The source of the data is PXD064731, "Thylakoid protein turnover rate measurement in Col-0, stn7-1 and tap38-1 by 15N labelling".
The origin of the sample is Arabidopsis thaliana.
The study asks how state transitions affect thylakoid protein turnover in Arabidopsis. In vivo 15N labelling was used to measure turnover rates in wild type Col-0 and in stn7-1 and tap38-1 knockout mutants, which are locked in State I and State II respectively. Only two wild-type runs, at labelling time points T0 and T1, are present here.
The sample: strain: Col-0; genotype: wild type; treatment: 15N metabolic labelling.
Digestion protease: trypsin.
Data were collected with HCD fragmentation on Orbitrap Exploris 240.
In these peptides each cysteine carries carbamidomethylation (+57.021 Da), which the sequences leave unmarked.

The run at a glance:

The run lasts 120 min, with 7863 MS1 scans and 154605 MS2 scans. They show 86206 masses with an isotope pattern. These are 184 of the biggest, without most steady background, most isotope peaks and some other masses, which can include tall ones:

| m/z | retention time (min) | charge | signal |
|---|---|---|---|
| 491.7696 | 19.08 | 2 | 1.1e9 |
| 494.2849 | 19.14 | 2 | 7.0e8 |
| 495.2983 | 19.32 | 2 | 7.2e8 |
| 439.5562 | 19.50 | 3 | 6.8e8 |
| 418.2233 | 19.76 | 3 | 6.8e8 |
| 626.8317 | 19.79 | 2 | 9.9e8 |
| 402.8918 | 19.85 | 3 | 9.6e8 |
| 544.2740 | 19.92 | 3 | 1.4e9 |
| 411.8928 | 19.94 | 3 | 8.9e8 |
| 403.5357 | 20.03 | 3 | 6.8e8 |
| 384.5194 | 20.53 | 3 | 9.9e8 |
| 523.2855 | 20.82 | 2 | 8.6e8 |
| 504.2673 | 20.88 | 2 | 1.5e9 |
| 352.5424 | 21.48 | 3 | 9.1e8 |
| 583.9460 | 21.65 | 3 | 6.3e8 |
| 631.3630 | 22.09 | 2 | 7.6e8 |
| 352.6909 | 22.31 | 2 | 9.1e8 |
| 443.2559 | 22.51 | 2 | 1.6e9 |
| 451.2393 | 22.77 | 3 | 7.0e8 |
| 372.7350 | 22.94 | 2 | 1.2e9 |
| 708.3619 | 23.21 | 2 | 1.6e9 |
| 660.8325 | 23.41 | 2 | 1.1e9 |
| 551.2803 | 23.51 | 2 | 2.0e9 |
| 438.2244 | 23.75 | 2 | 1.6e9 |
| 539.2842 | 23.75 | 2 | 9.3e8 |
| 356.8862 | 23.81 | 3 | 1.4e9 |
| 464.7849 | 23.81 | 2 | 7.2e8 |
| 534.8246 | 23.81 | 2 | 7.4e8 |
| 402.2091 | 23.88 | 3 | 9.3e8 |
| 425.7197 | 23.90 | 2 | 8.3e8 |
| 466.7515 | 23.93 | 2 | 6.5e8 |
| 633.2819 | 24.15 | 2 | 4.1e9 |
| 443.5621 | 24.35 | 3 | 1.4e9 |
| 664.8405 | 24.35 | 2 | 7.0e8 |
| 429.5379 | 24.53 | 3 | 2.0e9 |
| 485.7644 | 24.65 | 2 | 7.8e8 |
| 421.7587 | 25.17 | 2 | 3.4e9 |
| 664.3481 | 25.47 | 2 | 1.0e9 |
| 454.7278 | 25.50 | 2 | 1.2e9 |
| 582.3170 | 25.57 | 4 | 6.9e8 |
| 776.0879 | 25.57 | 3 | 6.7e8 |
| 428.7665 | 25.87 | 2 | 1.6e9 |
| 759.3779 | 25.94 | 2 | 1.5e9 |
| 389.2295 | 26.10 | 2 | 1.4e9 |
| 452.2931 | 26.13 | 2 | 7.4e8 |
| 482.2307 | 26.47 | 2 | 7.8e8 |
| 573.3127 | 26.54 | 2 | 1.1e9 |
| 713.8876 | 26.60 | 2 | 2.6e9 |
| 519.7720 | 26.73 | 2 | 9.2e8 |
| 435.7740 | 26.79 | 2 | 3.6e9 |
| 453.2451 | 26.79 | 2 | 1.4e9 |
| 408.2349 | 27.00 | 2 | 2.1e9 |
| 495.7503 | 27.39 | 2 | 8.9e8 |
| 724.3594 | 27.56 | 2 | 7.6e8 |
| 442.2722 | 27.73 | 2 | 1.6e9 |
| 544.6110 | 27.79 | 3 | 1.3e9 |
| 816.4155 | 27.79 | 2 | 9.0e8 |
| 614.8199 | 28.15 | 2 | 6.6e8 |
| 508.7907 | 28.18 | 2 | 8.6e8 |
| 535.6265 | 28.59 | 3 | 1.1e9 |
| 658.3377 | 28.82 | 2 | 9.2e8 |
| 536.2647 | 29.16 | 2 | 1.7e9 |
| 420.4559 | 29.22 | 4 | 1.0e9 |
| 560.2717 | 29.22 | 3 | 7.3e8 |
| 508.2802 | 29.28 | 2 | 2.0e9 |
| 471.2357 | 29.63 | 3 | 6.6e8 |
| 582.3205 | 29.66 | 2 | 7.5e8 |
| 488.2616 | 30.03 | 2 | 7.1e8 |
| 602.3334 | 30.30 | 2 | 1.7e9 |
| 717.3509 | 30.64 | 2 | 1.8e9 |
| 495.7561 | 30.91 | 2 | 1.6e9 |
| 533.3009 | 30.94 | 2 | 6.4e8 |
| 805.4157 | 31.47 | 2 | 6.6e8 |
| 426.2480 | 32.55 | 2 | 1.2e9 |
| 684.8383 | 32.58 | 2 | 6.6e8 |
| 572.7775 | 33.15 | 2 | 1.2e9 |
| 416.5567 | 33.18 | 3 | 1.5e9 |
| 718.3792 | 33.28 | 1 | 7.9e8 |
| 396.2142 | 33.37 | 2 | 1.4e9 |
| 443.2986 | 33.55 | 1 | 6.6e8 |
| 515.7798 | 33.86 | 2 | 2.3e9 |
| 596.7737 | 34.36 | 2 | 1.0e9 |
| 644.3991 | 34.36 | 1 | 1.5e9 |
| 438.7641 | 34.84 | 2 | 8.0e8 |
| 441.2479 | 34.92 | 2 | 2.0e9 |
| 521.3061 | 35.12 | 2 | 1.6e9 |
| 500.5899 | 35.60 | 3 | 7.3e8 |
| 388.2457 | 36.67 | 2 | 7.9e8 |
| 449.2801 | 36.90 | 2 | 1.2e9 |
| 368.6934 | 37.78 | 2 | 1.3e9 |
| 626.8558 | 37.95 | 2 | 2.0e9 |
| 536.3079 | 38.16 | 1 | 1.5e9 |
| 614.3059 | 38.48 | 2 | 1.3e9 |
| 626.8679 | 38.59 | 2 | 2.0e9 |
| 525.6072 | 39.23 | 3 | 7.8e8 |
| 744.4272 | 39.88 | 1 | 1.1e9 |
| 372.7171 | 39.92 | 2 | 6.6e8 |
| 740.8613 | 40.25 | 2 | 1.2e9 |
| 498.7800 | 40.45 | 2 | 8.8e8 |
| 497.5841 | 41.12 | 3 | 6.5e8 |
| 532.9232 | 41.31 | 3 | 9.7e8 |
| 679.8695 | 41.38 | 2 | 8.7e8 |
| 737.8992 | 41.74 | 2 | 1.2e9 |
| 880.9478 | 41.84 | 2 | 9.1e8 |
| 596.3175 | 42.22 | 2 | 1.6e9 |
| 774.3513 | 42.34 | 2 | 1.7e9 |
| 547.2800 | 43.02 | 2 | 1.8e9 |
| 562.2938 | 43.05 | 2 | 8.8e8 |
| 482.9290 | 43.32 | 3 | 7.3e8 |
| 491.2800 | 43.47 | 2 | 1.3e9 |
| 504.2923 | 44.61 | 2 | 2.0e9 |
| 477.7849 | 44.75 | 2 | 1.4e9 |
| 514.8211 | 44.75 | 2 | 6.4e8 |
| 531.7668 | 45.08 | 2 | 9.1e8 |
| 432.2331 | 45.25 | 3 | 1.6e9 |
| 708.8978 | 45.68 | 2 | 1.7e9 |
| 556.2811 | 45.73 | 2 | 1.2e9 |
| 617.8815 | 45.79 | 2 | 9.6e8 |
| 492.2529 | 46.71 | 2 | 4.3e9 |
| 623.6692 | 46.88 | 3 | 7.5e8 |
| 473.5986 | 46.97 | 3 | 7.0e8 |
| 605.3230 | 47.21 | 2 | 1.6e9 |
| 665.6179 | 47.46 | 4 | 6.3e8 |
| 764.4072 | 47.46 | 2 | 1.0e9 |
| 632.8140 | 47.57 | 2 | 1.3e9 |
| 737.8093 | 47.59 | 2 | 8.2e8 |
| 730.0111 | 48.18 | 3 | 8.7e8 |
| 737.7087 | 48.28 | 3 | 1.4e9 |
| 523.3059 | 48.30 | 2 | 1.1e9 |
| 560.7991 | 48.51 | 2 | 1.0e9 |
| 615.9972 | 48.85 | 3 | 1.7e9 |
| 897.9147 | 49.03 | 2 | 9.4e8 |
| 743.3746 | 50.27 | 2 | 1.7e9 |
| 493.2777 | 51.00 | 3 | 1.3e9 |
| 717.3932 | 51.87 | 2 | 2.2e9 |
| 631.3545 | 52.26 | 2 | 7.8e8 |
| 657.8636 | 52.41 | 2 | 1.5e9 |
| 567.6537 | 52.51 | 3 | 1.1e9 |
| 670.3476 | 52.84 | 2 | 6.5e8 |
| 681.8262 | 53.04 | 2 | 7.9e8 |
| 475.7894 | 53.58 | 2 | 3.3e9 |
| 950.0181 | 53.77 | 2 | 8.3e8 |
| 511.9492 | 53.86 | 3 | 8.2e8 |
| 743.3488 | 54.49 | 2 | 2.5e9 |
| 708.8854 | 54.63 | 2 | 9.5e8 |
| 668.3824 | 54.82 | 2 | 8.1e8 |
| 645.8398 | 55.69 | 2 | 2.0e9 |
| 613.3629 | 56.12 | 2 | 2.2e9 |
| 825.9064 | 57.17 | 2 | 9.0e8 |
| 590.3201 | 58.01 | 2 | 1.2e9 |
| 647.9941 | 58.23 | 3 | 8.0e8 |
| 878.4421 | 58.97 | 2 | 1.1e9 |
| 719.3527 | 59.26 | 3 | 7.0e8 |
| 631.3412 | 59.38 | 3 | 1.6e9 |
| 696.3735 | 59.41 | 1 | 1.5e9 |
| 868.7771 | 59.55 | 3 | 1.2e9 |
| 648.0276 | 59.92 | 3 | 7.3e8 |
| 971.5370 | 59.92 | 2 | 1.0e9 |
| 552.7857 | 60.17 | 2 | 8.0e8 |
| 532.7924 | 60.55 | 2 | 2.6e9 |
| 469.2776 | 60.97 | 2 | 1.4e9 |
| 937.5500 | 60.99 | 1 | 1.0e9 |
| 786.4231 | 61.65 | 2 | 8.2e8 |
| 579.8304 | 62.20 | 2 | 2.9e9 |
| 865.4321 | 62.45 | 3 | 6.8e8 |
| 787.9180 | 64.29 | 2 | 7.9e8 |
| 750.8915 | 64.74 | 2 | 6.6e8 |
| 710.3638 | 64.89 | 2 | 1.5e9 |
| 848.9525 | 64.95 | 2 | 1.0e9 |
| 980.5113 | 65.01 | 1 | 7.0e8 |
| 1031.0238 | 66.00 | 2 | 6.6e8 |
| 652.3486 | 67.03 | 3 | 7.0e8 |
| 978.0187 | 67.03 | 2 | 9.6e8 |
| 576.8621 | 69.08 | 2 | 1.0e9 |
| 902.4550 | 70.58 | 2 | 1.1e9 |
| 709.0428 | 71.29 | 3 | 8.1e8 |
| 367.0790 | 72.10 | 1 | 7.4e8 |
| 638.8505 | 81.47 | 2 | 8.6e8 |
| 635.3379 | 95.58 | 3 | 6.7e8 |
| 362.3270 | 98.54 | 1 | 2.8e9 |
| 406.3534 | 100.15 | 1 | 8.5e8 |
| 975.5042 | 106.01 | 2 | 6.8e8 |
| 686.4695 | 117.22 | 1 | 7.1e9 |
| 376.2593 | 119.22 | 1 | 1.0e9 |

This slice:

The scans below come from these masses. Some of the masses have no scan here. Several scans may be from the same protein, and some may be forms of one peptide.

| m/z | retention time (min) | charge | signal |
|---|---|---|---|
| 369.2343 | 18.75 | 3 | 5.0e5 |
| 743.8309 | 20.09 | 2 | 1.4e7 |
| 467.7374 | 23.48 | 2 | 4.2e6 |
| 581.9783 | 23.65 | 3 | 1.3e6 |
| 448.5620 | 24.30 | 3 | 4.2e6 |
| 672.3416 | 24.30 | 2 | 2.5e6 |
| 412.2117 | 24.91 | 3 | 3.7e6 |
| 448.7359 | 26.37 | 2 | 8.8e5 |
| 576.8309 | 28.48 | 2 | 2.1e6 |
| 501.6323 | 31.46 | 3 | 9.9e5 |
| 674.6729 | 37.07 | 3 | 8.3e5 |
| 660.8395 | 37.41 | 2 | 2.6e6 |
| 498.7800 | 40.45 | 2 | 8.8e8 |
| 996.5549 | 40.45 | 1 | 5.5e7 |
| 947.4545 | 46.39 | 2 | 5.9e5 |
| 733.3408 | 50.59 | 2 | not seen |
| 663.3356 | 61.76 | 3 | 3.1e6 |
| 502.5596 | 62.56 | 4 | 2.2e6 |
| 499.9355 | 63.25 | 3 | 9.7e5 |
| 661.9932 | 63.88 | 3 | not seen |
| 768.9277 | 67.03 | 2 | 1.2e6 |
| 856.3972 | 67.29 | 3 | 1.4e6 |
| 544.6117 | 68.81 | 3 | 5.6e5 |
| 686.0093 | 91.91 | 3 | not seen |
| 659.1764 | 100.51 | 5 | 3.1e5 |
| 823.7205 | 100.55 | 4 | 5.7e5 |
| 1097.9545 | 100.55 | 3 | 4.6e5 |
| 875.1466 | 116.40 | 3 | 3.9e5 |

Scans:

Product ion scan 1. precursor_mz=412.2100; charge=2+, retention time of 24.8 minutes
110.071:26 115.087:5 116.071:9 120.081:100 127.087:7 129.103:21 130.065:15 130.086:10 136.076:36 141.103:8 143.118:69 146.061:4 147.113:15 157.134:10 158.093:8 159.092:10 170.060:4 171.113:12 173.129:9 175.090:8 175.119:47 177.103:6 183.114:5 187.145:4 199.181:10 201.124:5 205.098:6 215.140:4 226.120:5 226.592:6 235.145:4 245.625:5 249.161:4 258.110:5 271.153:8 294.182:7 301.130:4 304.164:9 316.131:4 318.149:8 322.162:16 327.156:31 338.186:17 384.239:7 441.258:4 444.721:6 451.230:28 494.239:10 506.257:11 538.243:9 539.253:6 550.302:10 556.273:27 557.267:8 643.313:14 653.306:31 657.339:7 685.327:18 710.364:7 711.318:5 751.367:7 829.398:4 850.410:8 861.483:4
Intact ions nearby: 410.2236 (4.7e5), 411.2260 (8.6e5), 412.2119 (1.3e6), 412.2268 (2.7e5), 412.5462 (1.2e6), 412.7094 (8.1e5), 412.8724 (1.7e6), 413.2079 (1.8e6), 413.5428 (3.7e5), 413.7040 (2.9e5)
Peaks accounted for: no ion series assigned
Best candidate: none found

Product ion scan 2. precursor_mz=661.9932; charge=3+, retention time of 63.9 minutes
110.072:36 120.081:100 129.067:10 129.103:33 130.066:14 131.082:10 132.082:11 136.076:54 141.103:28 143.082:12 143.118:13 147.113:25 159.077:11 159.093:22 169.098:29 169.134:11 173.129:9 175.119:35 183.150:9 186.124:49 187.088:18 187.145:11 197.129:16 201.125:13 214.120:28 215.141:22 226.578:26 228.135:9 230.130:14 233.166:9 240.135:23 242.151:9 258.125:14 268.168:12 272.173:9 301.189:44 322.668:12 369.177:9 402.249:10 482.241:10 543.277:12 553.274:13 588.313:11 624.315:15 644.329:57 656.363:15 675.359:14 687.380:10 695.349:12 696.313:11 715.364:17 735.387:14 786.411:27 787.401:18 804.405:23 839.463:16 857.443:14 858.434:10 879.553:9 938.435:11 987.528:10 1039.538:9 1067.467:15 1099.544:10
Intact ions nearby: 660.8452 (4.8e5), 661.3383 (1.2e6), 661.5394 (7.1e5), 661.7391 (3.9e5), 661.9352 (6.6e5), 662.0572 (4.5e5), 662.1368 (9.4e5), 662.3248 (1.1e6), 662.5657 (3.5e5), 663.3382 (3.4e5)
Peaks accounted for:
* 175.12 = y1 +R
* 402.25 = y3 +IN
* 675.36 = y5 +CL
* 804.41 = y6 +E
* 201.13 = b2 +SL
* 938.44 = b8
* 1067.47 = b9 +E
* 173.13 = a2
* 110.07 = immonium H
Best candidate: SLHDNELEEIECLINR
Confidence: 0.90
Protein: Alanine--tRNA ligase, chloroplastic/mitochondrial (EMB86, Q9FFC7)
Likely also present: NVTDLIMNVGAGGGGGAPVAAAAPAAGGGAAAAPAAEEK, charge 5, m/z 661.34; its peaks: y1 147.11, b2 214.12, b5 543.28, y6 644.33, b6 656.36, y7 715.36, b7 787.40, y9 857.44, y13 1099.54

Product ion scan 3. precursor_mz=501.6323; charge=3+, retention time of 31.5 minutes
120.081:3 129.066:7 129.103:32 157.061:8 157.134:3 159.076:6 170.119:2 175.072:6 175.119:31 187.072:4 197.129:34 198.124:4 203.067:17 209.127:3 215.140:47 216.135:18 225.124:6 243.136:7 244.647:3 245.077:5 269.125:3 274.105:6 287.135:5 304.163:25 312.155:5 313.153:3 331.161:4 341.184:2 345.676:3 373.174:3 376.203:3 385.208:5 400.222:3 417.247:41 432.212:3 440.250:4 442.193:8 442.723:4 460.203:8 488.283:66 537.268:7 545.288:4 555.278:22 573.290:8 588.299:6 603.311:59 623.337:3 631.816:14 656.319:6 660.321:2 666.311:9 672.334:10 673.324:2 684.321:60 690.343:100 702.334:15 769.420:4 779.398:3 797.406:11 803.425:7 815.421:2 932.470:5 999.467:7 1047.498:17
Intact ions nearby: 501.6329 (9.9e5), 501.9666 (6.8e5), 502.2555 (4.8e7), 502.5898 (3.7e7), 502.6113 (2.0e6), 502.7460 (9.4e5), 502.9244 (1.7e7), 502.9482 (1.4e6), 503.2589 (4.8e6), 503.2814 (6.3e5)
Peaks accounted for: no ion series assigned
Best candidate: no peptide assigned
Part of the spectrum fits: EISKDEISDALER, charge 3, m/z 502.26; its peaks: y1 175.12, b2 243.14, y2 304.16, y3 417.25, y4 488.28, b5 573.29, y5 603.31, y6 690.34, b6 702.33, y7 803.43, y8 932.47, y9 1047.50

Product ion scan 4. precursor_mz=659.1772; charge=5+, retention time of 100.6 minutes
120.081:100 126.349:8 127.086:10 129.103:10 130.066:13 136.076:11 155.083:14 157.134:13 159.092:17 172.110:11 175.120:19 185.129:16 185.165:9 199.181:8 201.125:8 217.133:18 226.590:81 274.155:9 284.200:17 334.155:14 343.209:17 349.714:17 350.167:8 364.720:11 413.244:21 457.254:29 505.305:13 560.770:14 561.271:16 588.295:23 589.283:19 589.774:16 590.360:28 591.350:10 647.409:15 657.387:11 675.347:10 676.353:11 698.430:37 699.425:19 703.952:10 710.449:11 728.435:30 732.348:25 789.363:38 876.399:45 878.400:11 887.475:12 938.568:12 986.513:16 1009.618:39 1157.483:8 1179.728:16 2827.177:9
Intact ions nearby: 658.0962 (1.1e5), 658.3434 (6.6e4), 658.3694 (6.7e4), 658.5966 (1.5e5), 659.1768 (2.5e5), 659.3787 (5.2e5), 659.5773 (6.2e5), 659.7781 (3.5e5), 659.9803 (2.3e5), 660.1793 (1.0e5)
Peaks accounted for:
* 175.12 = y1 +R
* 343.21 = y3 +PA
* 172.11 = y3²⁺
* 457.25 = y4 +N
* 588.30 = y5 +M
* 732.35 = y7 +GS
* 789.36 = y8 +G
* 876.40 = y9 +S
* 560.77 = y11²⁺ +PF
* 589.28 = y12²⁺ +G
* 657.39 = b7
* 728.44 = b8 +A
* 364.72 = b8²⁺
* 413.24 = b9²⁺ +P
* 938.57 = b10 +L
* 1009.62 = b11 +A
* 505.31 = b11²⁺
* 1179.73 = b13 +IG
* 590.36 = b13²⁺
* 127.09 = int GP-CO
* 155.08 = int GP
* 157.13 = int IA-CO
* 185.13 = int IA
* 201.13 = int SL
* 284.20 = int IGL
* 120.08 = immonium F
* 561.27 = y11²⁺ M+1
Best candidate: KGSLGTIAPLAIGLIVGANILAAGPFSGGSMNPAR
Confidence: 0.90
Protein: Aquaporin TIP2-1 (TIP2-1, Q41951)

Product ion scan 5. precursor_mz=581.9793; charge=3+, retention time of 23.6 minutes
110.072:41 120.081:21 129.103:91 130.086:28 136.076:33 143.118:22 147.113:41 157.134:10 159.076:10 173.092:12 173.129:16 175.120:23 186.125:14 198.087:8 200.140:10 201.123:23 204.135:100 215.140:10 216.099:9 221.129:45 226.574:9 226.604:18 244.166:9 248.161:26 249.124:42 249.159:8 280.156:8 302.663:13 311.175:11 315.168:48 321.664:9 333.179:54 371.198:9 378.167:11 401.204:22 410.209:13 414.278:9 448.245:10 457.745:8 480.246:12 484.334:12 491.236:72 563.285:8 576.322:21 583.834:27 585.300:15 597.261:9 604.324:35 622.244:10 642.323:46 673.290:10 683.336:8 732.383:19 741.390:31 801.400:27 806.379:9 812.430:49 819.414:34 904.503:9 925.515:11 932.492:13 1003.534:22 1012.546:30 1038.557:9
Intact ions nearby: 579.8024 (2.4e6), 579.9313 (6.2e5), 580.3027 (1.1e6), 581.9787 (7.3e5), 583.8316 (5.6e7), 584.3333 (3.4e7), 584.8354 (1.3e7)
Peaks accounted for:
* 147.11 = y1 +K
* 248.16 = y2 +T
* 448.25 = y4 +AE
* 585.30 = y5 +H
* 642.32 = y6 +G
* 321.66 = y6²⁺
* 741.39 = y7 +V
* 371.20 = y7²⁺
* 812.43 = y8 +A
* 925.52 = y9 +L
* 1012.55 = y10 +S
* 491.24 = b4
* 604.32 = b5 +I
* 302.66 = b5²⁺
* 732.38 = b6 +Q
* 819.41 = b7 +S
* 410.21 = b7²⁺
* 932.49 = b8 +L
* 1003.53 = b9 +A
* 129.10 = y1-H2O
* 130.09 = y1-NH3
* 801.40 = b7-H2O
* 401.20 = b7-H2O²⁺
* 457.75 = b8-H2O²⁺
* 576.32 = a5
* 904.50 = a8
* 173.13 = int SL-CO
* 198.09 = int QS-H2O
* 201.12 = int SL
* 216.10 = int QS
* 110.07 = immonium H
* 136.08 = immonium Y
Best candidate: RGYNIQSLAVGHAETK
Confidence: 0.99
Protein: Acetolactate synthase small subunit 1, chloroplastic (AHASS1, Q93YZ7)

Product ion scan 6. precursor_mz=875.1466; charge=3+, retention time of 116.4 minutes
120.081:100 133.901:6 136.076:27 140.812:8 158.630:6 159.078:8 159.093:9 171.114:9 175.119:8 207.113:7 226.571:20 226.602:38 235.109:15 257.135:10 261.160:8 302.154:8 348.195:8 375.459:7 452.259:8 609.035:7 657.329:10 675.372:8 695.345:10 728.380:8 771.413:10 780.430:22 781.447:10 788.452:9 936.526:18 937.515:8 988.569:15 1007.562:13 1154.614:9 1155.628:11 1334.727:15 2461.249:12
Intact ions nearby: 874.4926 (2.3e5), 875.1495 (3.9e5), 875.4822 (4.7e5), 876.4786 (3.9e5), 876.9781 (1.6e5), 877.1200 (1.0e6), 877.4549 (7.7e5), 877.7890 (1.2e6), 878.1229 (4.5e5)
Peaks accounted for:
* 452.26 = y4
* 780.43 = y8
* 936.53 = y10 +GV
* 1007.56 = y11 +A
* 1154.61 = y12 +F
* 235.11 = b2 +AY
* 348.20 = b3 +L
* 695.35 = b6 +AEF
* 207.11 = a2
* 159.08 = int SA
* 261.16 = int FI
* 120.08 = immonium F
* 136.08 = immonium Y
Best candidate: AYLAEFISTLLFVFAGVGSAIAYAK at M+1
Confidence: 0.90
Protein: Aquaporin TIP2-1 (TIP2-1, Q41951)

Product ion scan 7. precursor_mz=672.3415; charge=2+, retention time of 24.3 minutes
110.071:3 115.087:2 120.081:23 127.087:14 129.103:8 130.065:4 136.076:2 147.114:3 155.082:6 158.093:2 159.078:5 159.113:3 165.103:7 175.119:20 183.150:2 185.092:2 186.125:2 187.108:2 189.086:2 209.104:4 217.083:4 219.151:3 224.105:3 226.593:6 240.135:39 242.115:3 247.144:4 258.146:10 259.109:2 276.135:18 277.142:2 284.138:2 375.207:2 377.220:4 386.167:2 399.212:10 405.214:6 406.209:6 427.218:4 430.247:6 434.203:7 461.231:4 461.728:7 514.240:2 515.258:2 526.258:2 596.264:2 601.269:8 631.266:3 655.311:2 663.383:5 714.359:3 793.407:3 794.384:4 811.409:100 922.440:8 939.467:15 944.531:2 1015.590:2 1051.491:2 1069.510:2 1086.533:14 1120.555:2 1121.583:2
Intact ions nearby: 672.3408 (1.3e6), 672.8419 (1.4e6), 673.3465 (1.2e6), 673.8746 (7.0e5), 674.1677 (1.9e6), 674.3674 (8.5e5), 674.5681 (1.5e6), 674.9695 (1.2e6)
Peaks accounted for:
* 175.12 = y1 +R
* 399.21 = y3 +SH
* 514.24 = y4 +D
* 601.27 = y5 +S
* 714.36 = y6 +I
* 811.41 = y7 +P
* 406.21 = y7²⁺
* 939.47 = y8 +Q
* 1086.53 = y9 +F
* 159.08 = b2 +AS
* 258.15 = b3 +V
* 405.21 = b4 +F
* 158.09 = y1-NH3
* 793.41 = y7-H2O
* 794.38 = y7-NH3
* 922.44 = y8-NH3
* 461.23 = y8-H2O²⁺
* 461.73 = y8-NH3²⁺
* 1069.51 = y9-NH3
* 240.14 = b3-H2O
* 515.26 = b5-H2O
* 377.22 = a4
* 159.11 = int SV-CO
* 187.11 = int SV
* 219.15 = int VF-CO
* 247.14 = int VF
* 276.14 = int FQ
* 375.21 = int VFQ
* 110.07 = immonium H
* 120.08 = immonium F
Best candidate: ASVFQPISDSHR
Confidence: 0.99
Protein: Dolichyl-diphosphooligosaccharide--protein glycosyltransferase subunit 2 (RPN2, Q93Z16)

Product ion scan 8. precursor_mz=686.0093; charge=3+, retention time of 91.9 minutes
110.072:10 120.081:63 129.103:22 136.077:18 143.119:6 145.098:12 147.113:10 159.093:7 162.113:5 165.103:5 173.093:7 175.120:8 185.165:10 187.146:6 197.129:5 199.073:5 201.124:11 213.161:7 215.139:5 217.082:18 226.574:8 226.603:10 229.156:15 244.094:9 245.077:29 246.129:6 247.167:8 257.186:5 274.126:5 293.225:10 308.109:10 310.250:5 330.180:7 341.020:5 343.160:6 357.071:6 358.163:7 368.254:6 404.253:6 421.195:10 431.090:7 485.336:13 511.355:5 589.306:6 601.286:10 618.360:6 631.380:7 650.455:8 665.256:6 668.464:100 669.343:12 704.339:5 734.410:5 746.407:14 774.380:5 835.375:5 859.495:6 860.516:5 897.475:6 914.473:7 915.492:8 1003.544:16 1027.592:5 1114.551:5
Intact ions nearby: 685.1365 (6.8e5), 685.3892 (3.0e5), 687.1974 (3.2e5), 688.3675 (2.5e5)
Peaks accounted for:
* 147.11 = y1 +K
* 404.25 = y4 +GSL
* 631.38 = y6 +NL
* 746.41 = y7 +D
* 859.50 = y8 +L
* 1003.54 = y10 +GS
* 245.08 = b2 +DE
* 358.16 = b3 +I
* 665.26 = b5 +FC
* 129.10 = y1-H2O
* 897.48 = y16-H2O²⁺
* 217.08 = a2
* 343.16 = int LDN
* 421.20 = int IFC
* 120.08 = immonium F
Best candidate: DEIFCLFQGSLDNLGSLK
Confidence: 0.99
Protein: hypothetical protein (At5g19140, A0A178UAU4)

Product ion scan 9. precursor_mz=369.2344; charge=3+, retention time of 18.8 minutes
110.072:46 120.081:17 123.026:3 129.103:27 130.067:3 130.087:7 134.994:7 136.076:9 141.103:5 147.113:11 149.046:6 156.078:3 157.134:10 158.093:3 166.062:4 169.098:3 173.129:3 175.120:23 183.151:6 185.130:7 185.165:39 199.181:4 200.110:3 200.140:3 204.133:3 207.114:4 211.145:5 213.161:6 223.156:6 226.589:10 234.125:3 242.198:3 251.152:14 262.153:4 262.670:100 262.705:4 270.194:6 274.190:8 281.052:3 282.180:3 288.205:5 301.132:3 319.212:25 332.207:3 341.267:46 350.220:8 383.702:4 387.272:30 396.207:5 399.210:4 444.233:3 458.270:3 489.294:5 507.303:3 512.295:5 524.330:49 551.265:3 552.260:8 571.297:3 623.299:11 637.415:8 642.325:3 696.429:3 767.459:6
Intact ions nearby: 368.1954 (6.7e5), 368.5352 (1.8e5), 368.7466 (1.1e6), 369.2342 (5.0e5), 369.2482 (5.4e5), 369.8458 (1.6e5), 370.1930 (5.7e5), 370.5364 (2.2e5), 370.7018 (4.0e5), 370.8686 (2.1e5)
Peaks accounted for:
* 175.12 = y1 +R
* 262.15 = y2 +S
* 399.21 = y3 +H
* 200.11 = y3²⁺
* 512.30 = y4 +L
* 696.43 = y6 +LA
* 767.46 = y7 +A
* 489.29 = y9²⁺ +PL
* 158.09 = y1-NH3
* 110.07 = immonium H
Best candidate: KPLALALHSR
Confidence: 0.90
Protein: Serine acetyltransferase 5 (SAT5, Q42538)

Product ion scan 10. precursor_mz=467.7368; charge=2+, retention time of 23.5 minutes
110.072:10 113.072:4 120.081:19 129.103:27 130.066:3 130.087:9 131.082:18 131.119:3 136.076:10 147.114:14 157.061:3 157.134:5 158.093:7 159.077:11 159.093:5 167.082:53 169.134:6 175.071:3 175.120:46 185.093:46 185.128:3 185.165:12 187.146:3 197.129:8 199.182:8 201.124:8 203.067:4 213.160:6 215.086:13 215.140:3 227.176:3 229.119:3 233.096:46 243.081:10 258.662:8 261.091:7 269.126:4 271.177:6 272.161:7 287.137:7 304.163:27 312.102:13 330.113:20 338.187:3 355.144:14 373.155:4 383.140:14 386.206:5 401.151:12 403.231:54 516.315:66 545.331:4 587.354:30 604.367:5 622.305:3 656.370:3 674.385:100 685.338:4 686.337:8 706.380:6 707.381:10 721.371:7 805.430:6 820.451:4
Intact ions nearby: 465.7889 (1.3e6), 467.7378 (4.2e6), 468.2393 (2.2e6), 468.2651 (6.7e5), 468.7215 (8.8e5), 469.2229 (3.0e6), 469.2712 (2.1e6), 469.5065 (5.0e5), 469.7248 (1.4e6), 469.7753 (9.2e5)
Peaks accounted for:
* 175.12 = y1 +R
* 304.16 = y2 +E
* 403.23 = y3 +V
* 516.32 = y4 +L
* 258.66 = y4²⁺
* 587.35 = y5 +A
* 674.39 = y6 +S
* 805.43 = y7 +M
* 261.09 = b2 +EM
* 158.09 = y1-NH3
* 287.14 = y2-NH3
* 386.21 = y3-NH3
* 656.37 = y6-H2O
* 243.08 = b2-H2O
* 330.11 = b3-H2O
* 401.15 = b4-H2O
* 233.10 = a2
* 131.08 = int SA-CO
* 157.13 = int AL-CO
* 159.08 = int SA
* 185.13 = int AL
* 185.17 = int LV-CO
* 201.12 = int VE-CO
* 213.16 = int LV
* 229.12 = int VE
* 272.16 = int SAL
Best candidate: EMSALVER
Confidence: 0.99
Protein: Probable methyltransferase PMT3 (At4g14360, Q93YV7) (or a close relative)

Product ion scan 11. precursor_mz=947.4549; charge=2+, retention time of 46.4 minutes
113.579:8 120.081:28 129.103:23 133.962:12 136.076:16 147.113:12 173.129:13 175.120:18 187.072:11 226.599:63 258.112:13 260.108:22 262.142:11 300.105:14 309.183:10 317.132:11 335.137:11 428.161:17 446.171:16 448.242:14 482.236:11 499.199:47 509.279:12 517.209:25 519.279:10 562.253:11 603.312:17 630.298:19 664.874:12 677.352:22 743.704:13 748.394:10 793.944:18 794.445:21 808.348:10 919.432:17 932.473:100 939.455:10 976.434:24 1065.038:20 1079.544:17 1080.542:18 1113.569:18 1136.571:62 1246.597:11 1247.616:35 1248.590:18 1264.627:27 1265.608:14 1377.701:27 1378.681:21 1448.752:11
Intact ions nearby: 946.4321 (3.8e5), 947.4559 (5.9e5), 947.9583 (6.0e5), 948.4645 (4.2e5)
Peaks accounted for:
* 147.11 = y1 +K
* 262.14 = y2 +D
* 448.24 = y4 +SV
* 519.28 = y5 +A
* 677.35 = y7 +SA
* 748.39 = y8 +A
* 932.47 = y10 +PS
* 1079.54 = y11 +F
* 1136.57 = y12 +G
* 1264.63 = y13 +Q
* 1377.70 = y14 +L
* 1448.75 = y15 +A
* 187.07 = b2 +EG
* 446.17 = b4 +MQ
* 517.21 = b5 +A
* 630.30 = b6 +L
* 129.10 = y1-H2O
* 1246.60 = y13-H2O
* 1247.62 = y13-NH3
* 300.11 = b3-H2O
* 428.16 = b4-H2O
* 499.20 = b5-H2O
* 260.11 = int MQ
* 317.13 = int GMQ
* 120.08 = immonium F
* 1080.54 = y11 M+1
Best candidate: EGMQALQGFPSASAASVDK
Confidence: 0.99
Protein: Importin subunit alpha-1 (IMPA1, Q96321)

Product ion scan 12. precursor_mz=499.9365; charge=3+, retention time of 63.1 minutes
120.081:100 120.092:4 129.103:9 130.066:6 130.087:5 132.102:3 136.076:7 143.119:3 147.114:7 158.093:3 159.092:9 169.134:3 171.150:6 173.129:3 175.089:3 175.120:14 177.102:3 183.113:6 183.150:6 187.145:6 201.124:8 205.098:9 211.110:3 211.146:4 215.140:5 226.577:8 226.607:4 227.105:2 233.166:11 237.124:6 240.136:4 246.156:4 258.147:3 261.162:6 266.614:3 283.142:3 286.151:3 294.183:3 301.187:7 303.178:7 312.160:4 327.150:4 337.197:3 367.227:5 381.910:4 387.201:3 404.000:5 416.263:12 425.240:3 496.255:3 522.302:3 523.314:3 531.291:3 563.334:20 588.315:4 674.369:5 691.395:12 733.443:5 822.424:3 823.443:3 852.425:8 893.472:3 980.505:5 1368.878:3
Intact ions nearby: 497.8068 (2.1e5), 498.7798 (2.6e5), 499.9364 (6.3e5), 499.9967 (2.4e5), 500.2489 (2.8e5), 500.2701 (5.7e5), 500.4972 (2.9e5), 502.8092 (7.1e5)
Peaks accounted for:
* 175.12 = y1 +R
* 303.18 = y2 +Q
* 416.26 = y3 +I
* 563.33 = y4 +F
* 691.40 = y5 +Q
* 822.42 = y6 +M
* 893.47 = y7 +A
* 980.51 = y8 +S
* 261.16 = b2 +FL
* 158.09 = y1-NH3
* 286.15 = y2-NH3
* 674.37 = y5-NH3
* 387.20 = b4-H2O
* 233.17 = a2
* 173.13 = int SI-CO
* 183.11 = int SI-H2O
* 201.12 = int SI
* 240.14 = int LGS-H2O
* 258.15 = int LGS
* 120.08 = immonium F
Best candidate: FLGSISAMQFIQR
Confidence: 0.99
Protein: Cytochrome b559 subunit beta (psbF, P62095)

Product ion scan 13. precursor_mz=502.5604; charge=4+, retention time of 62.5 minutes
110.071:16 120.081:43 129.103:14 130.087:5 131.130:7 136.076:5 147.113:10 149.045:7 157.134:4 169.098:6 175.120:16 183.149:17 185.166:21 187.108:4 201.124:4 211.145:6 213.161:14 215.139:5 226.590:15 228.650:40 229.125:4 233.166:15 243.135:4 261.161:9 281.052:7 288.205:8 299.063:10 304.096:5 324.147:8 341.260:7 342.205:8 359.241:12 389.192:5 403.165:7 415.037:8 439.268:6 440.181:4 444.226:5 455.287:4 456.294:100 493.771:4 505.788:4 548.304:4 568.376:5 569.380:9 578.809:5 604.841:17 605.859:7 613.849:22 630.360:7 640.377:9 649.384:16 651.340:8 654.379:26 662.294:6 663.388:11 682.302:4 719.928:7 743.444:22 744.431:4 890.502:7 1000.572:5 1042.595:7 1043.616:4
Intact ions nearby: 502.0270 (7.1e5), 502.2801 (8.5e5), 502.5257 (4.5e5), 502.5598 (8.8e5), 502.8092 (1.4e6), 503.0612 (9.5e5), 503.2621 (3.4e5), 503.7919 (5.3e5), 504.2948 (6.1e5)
Peaks accounted for:
* 175.12 = y1 +R
* 288.21 = y2 +L
* 359.24 = y3 +A
* 456.29 = y4 +P
* 228.65 = y4²⁺
* 569.38 = y5 +I
* 213.16 = b2 +LV
* 342.21 = b3 +E
* 455.29 = b4 +L
* 568.38 = b5 +L
* 1042.60 = b9
* 613.85 = b11²⁺ +PS
* 663.39 = b12²⁺ +V
* 719.93 = b13²⁺ +L
* 439.27 = y4-NH3
* 604.84 = b11-H2O²⁺
* 654.38 = b12-H2O²⁺
* 185.17 = a2
* 169.10 = int PA
* 183.15 = int IP-CO
* 187.11 = int SV
* 211.15 = int IP
* 215.14 = int EL-CO
* 243.14 = int EL
* 110.07 = immonium H
Best candidate: LVELLLHHSPSVLIPALR
Confidence: 0.99
Protein: Importin subunit alpha-1 (IMPA1, Q96321)

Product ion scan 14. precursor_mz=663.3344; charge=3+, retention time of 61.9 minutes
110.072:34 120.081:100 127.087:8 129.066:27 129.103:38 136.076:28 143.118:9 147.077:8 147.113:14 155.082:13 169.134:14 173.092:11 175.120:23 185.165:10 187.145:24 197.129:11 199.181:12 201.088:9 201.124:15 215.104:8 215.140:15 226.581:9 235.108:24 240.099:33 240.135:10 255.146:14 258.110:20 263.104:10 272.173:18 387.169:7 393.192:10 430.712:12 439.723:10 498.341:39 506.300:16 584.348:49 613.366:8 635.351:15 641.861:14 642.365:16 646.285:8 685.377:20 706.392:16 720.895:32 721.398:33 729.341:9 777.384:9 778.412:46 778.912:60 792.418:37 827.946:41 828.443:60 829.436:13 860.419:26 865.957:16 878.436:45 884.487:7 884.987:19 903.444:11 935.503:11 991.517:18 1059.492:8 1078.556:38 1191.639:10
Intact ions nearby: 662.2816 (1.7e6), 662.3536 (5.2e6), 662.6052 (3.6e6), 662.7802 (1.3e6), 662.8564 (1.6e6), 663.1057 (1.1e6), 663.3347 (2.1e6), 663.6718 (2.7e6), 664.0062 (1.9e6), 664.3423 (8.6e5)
Peaks accounted for:
* 175.12 = y1 +R
* 506.30 = y4 +AIF
* 635.35 = y5 +E
* 706.39 = y6 +A
* 878.44 = y8 +GD
* 439.72 = y8²⁺
* 991.52 = y9 +L
* 1078.56 = y10 +S
* 1191.64 = y11 +I
* 792.42 = y15²⁺
* 865.96 = y16²⁺ +F
* 258.11 = b2 +EQ
* 860.42 = y8-H2O
* 430.71 = y8-H2O²⁺
* 240.10 = b2-H2O
* 387.17 = b3-H2O
* 393.19 = int PGTH
* 110.07 = immonium H
* 120.08 = immonium F
Best candidate: EQFPGTHISLGDAEAIFR
Confidence: 0.99
Protein: Dolichyl-diphosphooligosaccharide--protein glycosyltransferase subunit 2 (RPN2, Q93Z16)

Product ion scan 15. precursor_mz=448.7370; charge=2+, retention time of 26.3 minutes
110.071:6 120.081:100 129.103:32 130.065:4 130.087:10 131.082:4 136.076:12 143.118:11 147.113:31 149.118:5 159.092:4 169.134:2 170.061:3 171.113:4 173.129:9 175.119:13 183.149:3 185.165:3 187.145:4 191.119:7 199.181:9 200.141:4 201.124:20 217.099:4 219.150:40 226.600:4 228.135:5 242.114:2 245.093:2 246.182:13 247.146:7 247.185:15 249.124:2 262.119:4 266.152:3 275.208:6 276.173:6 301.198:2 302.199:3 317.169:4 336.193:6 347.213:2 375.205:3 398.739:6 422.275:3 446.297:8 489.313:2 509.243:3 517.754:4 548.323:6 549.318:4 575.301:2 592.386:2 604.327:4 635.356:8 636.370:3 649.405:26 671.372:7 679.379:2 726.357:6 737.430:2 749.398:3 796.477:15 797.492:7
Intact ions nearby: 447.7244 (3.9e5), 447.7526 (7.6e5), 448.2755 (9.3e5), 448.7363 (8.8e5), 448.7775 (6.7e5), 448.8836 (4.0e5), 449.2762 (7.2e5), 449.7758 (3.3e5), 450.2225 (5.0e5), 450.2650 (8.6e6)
Peaks accounted for:
* 175.12 = y1 +R
* 548.32 = y4 +PLY
* 635.36 = y5 +S
* 749.40 = y6 +N
* 375.21 = y6²⁺
* 262.12 = b2 +FN
* 266.15 = y4-NH3²⁺
* 245.09 = b2-NH3
* 120.08 = immonium F
* 136.08 = immonium Y
Best candidate: FNSPLYR
Confidence: 0.40
Competing matches: FNCSLKK, probability 0.15
Different peptides fit this precursor.
Protein: Polyketide cyclase / dehydrase and lipid transport protein (DL4860W, F4JP95), if the peptide is right

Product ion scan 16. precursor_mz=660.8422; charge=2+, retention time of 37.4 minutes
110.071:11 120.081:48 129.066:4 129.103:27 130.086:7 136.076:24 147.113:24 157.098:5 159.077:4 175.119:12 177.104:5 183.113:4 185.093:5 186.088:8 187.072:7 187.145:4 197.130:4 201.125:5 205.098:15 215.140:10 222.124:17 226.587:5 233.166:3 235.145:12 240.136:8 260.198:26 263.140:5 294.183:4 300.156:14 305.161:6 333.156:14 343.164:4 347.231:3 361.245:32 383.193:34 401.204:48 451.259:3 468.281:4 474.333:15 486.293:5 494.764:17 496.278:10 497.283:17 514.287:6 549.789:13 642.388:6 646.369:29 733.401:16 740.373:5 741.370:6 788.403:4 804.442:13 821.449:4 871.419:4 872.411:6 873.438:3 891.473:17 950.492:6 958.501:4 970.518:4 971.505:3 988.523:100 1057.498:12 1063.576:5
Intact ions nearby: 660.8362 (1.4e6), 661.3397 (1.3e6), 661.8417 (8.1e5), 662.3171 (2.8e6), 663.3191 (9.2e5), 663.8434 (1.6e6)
Peaks accounted for:
* 175.12 = y1 +R
* 646.37 = y6
* 733.40 = y7 +S
* 804.44 = y8 +A
* 891.47 = y9 +S
* 988.52 = y10 +P
* 494.76 = y10²⁺
* 205.10 = b2 +FG
* 333.16 = b3 +Q
* 970.52 = y10-H2O
* 971.51 = y10-NH3
* 549.79 = y11-H2O²⁺
* 177.10 = a2
* 305.16 = a3
* 343.16 = int PSAS
* 120.08 = immonium F
Best candidate: FGQPSASPGFLGR
Confidence: 0.99
Protein: Protein RETICULATA, chloroplastic (RE, B9DFK5)

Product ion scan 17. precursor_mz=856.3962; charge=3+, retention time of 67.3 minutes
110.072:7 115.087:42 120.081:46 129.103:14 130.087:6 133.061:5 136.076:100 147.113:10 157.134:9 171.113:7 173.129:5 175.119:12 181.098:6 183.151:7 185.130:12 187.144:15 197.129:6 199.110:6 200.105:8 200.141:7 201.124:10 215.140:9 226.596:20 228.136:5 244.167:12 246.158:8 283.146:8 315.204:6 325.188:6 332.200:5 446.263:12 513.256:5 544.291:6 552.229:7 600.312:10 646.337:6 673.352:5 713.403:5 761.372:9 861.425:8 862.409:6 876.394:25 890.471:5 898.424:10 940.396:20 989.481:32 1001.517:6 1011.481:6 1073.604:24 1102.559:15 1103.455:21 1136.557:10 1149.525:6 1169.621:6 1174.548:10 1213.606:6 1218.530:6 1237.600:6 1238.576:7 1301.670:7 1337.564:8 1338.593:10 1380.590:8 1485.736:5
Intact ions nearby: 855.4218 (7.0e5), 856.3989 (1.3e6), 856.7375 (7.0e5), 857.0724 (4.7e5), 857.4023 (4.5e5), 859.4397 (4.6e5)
Peaks accounted for:
* 147.11 = y1 +K
* 446.26 = y4 +GLE
* 646.34 = y6 +AE
* 761.37 = y7 +D
* 876.39 = y8 +D
* 989.48 = y9 +I
* 1102.56 = y10 +L
* 1301.67 = y12 +AQ
* 228.14 = b2 +NL
* 940.40 = b9
* 1103.46 = b10 +Y
* 552.23 = b10²⁺
* 1337.56 = b12 +YA
* 129.10 = y1-H2O
* 130.09 = y1-NH3
* 1213.61 = y11-NH3
* 862.41 = y15-H2O²⁺
* 200.14 = a2
* 171.11 = int LG
* 200.11 = int AQ
* 110.07 = immonium H
* 136.08 = immonium Y
Best candidate: NLGHTGDMNYYAQLIDDAEGLEK
Confidence: 0.99
Protein: Importin subunit alpha-1 (IMPA1, Q96321)

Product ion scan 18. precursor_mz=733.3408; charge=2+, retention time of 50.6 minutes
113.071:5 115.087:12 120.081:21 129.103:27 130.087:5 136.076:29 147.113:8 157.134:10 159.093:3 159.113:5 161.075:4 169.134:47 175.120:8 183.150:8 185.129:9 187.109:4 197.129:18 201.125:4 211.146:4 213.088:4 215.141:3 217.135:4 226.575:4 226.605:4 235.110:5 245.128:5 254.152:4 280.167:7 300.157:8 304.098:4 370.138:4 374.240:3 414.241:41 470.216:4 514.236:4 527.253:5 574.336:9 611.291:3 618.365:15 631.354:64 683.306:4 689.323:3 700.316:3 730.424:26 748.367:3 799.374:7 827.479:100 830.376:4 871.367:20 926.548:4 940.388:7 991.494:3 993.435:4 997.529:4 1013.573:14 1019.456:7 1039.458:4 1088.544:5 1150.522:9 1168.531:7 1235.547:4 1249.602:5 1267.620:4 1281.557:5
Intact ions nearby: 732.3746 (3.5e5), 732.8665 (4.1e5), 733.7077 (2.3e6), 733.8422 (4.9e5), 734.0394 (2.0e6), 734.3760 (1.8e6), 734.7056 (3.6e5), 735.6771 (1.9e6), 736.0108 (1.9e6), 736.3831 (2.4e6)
Peaks accounted for:
* 147.11 = y1 +K
* 611.29 = y5
* 799.37 = y7 +ST
* 1019.46 = y9 +GY
* 1281.56 = y11 +DF
* 185.13 = b2 +LA
* 300.16 = b3 +D
* 129.10 = y1-H2O
* 130.09 = y1-NH3
* 157.13 = a2
* 120.08 = immonium F
* 136.08 = immonium Y
Best candidate: LADFGYSTGMFEK
Confidence: 0.99
Protein: Probable methyltransferase PMT3 (At4g14360, Q93YV7)

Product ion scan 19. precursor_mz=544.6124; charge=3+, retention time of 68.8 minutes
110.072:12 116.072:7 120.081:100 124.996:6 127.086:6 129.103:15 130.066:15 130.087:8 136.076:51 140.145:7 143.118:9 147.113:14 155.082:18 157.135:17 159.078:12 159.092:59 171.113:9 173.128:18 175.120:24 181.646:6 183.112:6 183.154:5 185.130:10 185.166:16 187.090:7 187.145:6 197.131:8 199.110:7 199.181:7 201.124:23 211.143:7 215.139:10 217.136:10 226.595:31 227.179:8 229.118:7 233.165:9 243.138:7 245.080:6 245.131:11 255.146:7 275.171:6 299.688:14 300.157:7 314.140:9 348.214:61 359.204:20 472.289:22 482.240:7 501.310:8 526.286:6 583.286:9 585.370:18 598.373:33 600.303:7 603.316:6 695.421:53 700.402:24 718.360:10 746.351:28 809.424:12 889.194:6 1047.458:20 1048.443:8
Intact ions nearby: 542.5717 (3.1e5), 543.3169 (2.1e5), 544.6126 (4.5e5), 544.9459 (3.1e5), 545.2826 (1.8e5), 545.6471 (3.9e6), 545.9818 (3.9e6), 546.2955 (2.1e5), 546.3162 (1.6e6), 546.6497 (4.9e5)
Peaks accounted for:
* 175.12 = y1 +R
* 359.20 = y3 +SP
* 472.29 = y4 +L
* 585.37 = y5 +L
* 700.40 = y6 +D
* 482.24 = b4
* 583.29 = b5 +T
* 746.35 = b6 +Y
* 1047.46 = b8 +WD
* 255.15 = y2-NH3
* 718.36 = a6
* 136.08 = immonium Y
* 159.09 = immonium W
Best candidate: (-17.03)-QRVDTYWDLLSPR
Confidence: 0.99
Protein: Probable methyltransferase PMT3 (At4g14360, Q93YV7)

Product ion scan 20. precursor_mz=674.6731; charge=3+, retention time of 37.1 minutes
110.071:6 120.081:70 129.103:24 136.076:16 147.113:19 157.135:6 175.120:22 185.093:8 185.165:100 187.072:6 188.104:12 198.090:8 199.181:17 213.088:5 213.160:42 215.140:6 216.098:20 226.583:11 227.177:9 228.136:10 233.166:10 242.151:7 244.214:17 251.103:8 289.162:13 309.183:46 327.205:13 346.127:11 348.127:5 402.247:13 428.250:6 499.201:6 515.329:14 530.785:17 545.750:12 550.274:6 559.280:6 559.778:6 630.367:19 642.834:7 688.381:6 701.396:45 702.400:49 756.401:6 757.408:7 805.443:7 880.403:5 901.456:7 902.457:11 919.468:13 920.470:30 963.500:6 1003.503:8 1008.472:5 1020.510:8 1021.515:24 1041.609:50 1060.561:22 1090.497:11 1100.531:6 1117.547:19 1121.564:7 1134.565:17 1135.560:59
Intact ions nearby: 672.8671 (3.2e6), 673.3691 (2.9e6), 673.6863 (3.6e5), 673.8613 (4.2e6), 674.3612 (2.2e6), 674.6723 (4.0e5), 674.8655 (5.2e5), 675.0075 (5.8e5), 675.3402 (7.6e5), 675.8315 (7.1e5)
Relative to scan 11, the neutral mass is about 128.10 Da heavier. Recurring here: that scan's b2 and y1. Moved by the same mass: that scan's y7 to 805.44 (y8 here), y10 to 1060.56 (y11 here).
Peaks accounted for:
* 147.11 = y1 +K
* 805.44 = y8
* 963.50 = y10 +SA
* 1060.56 = y11 +P
* 530.79 = y11²⁺
* 187.07 = b2 +EG
* 129.10 = y1-H2O
* 499.20 = b5-H2O
* 120.08 = immonium F
Best candidate: EGMQALQGFPSASAASVDKK
Confidence: 0.90
Protein: Importin subunit alpha-1 (IMPA1, Q96321)

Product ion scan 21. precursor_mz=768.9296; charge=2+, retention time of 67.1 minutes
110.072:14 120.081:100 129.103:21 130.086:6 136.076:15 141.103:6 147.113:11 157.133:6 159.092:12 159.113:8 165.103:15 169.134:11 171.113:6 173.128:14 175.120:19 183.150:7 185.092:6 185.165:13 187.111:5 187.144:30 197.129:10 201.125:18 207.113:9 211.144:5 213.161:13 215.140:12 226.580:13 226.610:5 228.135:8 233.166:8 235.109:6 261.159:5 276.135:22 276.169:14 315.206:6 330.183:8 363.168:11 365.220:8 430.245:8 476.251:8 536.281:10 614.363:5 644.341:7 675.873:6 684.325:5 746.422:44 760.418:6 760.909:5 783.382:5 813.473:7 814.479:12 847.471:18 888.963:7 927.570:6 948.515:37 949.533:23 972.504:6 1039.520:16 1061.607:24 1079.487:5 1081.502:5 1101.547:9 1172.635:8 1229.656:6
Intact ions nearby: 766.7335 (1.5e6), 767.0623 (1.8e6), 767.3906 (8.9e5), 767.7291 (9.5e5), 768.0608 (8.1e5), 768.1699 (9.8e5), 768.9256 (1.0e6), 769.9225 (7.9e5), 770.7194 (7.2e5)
Peaks accounted for:
* 147.11 = y1 +K
* 365.22 = y3 +AF
* 536.28 = y5 +GN
* 746.42 = y7 +PL
* 847.47 = y8 +T
* 948.52 = y9 +T
* 1061.61 = y10 +L
* 201.13 = b2 +LS
* 476.25 = b4 +FQ
* 1172.64 = b11
* 129.10 = y1-H2O
* 130.09 = y1-NH3
* 330.18 = b3-H2O
* 173.13 = a2
* 760.42 = precursor-NH3²⁺
* 363.17 = int SFQ
* 120.08 = immonium F
Best candidate: LSFQLTTPLGNAFK
Confidence: 0.99
Protein: Dolichyl-diphosphooligosaccharide--protein glycosyltransferase subunit 2 (RPN2, Q93Z16)

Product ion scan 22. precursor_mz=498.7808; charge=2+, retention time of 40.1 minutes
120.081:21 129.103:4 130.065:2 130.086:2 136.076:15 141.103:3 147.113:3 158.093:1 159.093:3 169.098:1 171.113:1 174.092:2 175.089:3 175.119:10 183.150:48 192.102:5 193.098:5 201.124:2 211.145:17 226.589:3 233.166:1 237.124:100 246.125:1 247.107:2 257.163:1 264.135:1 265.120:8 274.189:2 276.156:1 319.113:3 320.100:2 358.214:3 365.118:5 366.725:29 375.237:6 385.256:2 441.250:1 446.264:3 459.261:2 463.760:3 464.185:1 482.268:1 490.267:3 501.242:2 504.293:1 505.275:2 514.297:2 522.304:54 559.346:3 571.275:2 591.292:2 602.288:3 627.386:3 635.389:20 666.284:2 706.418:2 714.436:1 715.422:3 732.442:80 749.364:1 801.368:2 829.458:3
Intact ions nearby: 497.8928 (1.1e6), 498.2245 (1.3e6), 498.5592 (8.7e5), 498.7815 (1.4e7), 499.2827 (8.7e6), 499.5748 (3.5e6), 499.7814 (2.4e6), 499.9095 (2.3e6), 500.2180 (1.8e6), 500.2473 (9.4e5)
Peaks accounted for:
* 175.12 = y1 +R
* 274.19 = y2 +V
* 375.24 = y3 +T
* 522.30 = y4 +F
* 635.39 = y5 +I
* 732.44 = y6 +P
* 366.73 = y6²⁺
* 265.12 = b2 +TY
* 158.09 = y1-NH3
* 257.16 = y2-NH3
* 358.21 = y3-NH3
* 504.29 = y4-H2O
* 505.28 = y4-NH3
* 714.44 = y6-H2O
* 715.42 = y6-NH3
* 247.11 = b2-H2O
* 237.12 = a2
* 490.27 = precursor-NH3²⁺
* 183.15 = int PI-CO
* 201.12 = int TV
* 211.15 = int PI
* 459.26 = int PIFT
* 120.08 = immonium F
* 136.08 = immonium Y
Best candidate: TYPIFTVR
Confidence: 0.99
Protein: Cytochrome b559 subunit beta (psbF, P62095)

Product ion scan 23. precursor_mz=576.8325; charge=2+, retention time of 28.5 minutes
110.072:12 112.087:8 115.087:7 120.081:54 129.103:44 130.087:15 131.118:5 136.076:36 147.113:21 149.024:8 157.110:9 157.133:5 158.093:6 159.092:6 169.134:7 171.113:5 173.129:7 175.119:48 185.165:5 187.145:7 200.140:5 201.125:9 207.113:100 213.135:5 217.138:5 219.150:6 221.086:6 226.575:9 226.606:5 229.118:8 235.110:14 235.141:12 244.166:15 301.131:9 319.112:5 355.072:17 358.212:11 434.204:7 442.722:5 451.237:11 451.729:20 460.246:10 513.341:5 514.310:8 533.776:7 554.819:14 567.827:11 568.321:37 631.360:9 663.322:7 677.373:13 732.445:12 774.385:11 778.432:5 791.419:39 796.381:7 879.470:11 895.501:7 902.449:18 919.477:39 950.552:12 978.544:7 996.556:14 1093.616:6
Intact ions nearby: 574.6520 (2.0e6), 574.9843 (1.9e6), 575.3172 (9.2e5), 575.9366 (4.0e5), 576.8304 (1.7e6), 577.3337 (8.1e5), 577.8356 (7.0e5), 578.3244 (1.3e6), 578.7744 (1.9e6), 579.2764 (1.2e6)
Peaks accounted for:
* 175.12 = y1 +R
* 732.45 = y6
* 895.50 = y7 +Y
* 996.56 = y8 +T
* 631.36 = b5
* 778.43 = b6 +F
* 879.47 = b7 +T
* 978.54 = b8 +V
* 157.11 = y1-H2O
* 158.09 = y1-NH3
* 358.21 = y3-NH3
* 950.55 = a8
* 567.83 = precursor-H2O²⁺
* 568.32 = precursor-NH3²⁺
* 112.09 = immonium R-NH3
* 120.08 = immonium F
* 136.08 = immonium Y
Best candidate: RTYPIFTVR
Confidence: 0.99
Protein: Cytochrome b559 subunit beta (psbF, P62095)

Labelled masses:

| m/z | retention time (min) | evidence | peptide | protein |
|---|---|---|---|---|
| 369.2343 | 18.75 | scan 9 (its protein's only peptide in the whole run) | KPLALALHSR | SAT5 (rests on one peptide) |
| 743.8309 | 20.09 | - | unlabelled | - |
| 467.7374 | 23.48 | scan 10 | EMSALVER | At4g14360 (or a close relative) |
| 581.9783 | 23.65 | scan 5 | RGYNIQSLAVGHAETK | AHASS1 |
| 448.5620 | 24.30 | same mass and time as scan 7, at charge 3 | ASVFQPISDSHR | RPN2 |
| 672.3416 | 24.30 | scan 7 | ASVFQPISDSHR | RPN2 |
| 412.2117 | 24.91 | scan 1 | unlabelled | - |
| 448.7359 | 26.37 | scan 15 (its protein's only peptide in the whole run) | FNSPLYR (only a guess) | Polyketide cyclase / dehydrase and lipid transport protein (F4JP95), if the peptide is right (rests on one peptide) |
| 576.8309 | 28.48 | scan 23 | RTYPIFTVR | psbF |
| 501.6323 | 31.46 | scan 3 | unlabelled | - |
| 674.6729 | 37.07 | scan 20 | EGMQALQGFPSASAASVDKK | IMPA1 |
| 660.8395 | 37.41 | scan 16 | FGQPSASPGFLGR | RE |
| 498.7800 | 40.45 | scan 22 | TYPIFTVR | psbF |
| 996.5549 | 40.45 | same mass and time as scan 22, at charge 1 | TYPIFTVR | psbF |
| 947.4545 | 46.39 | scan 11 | EGMQALQGFPSASAASVDK | IMPA1 |
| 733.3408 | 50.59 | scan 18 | LADFGYSTGMFEK | At4g14360 |
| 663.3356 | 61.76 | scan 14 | EQFPGTHISLGDAEAIFR | RPN2 |
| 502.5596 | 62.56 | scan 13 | LVELLLHHSPSVLIPALR | IMPA1 |
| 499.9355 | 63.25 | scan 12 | FLGSISAMQFIQR | psbF |
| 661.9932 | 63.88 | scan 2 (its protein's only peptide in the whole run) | SLHDNELEEIECLINR | EMB86 (rests on one peptide) |
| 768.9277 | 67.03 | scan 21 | LSFQLTTPLGNAFK | RPN2 |
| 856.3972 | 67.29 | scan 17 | NLGHTGDMNYYAQLIDDAEGLEK | IMPA1 |
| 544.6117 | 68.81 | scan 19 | (-17.03)-QRVDTYWDLLSPR | At4g14360 |
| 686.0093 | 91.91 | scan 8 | DEIFCLFQGSLDNLGSLK | hypothetical protein (A0A178UAU4) |
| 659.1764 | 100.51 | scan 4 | KGSLGTIAPLAIGLIVGANILAAGPFSGGSMNPAR | TIP2-1 |
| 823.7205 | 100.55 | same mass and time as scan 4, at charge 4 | KGSLGTIAPLAIGLIVGANILAAGPFSGGSMNPAR | TIP2-1 |
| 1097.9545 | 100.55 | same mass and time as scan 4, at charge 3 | KGSLGTIAPLAIGLIVGANILAAGPFSGGSMNPAR | TIP2-1 |
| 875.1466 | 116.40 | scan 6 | AYLAEFISTLLFVFAGVGSAIAYAK at M+1 | TIP2-1 |

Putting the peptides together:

- Scans 4 and 6: 2 peptides of Aquaporin TIP2-1 (TIP2-1, Q41951). These scans cover residues 20-44 and 166-200 of its 250 residues.
- Scans 7, 14 and 21: 3 peptides of Dolichyl-diphosphooligosaccharide--protein glycosyltransferase subunit 2 (RPN2, Q93Z16). These scans cover residues 22-33, 144-161 and 466-479 of its 691 residues.
- Scans 10, 18 and 19: 3 peptides of Probable methyltransferase PMT3 (At4g14360, Q93YV7). These scans cover residues 325-332, 415-427 and 434-446 of its 608 residues. 1 of the peptides could also come from a close relative.
- Scans 11, 13, 17 and 20: 4 peptides of Importin subunit alpha-1 (IMPA1, Q96321). These scans cover residues 51-70, 289-306 and 448-470 of its 532 residues.
- Scans 12, 22 and 23: 3 peptides of Cytochrome b559 subunit beta (psbF, P62095). These scans cover residues 5-13 and 27-39 of its 39 residues.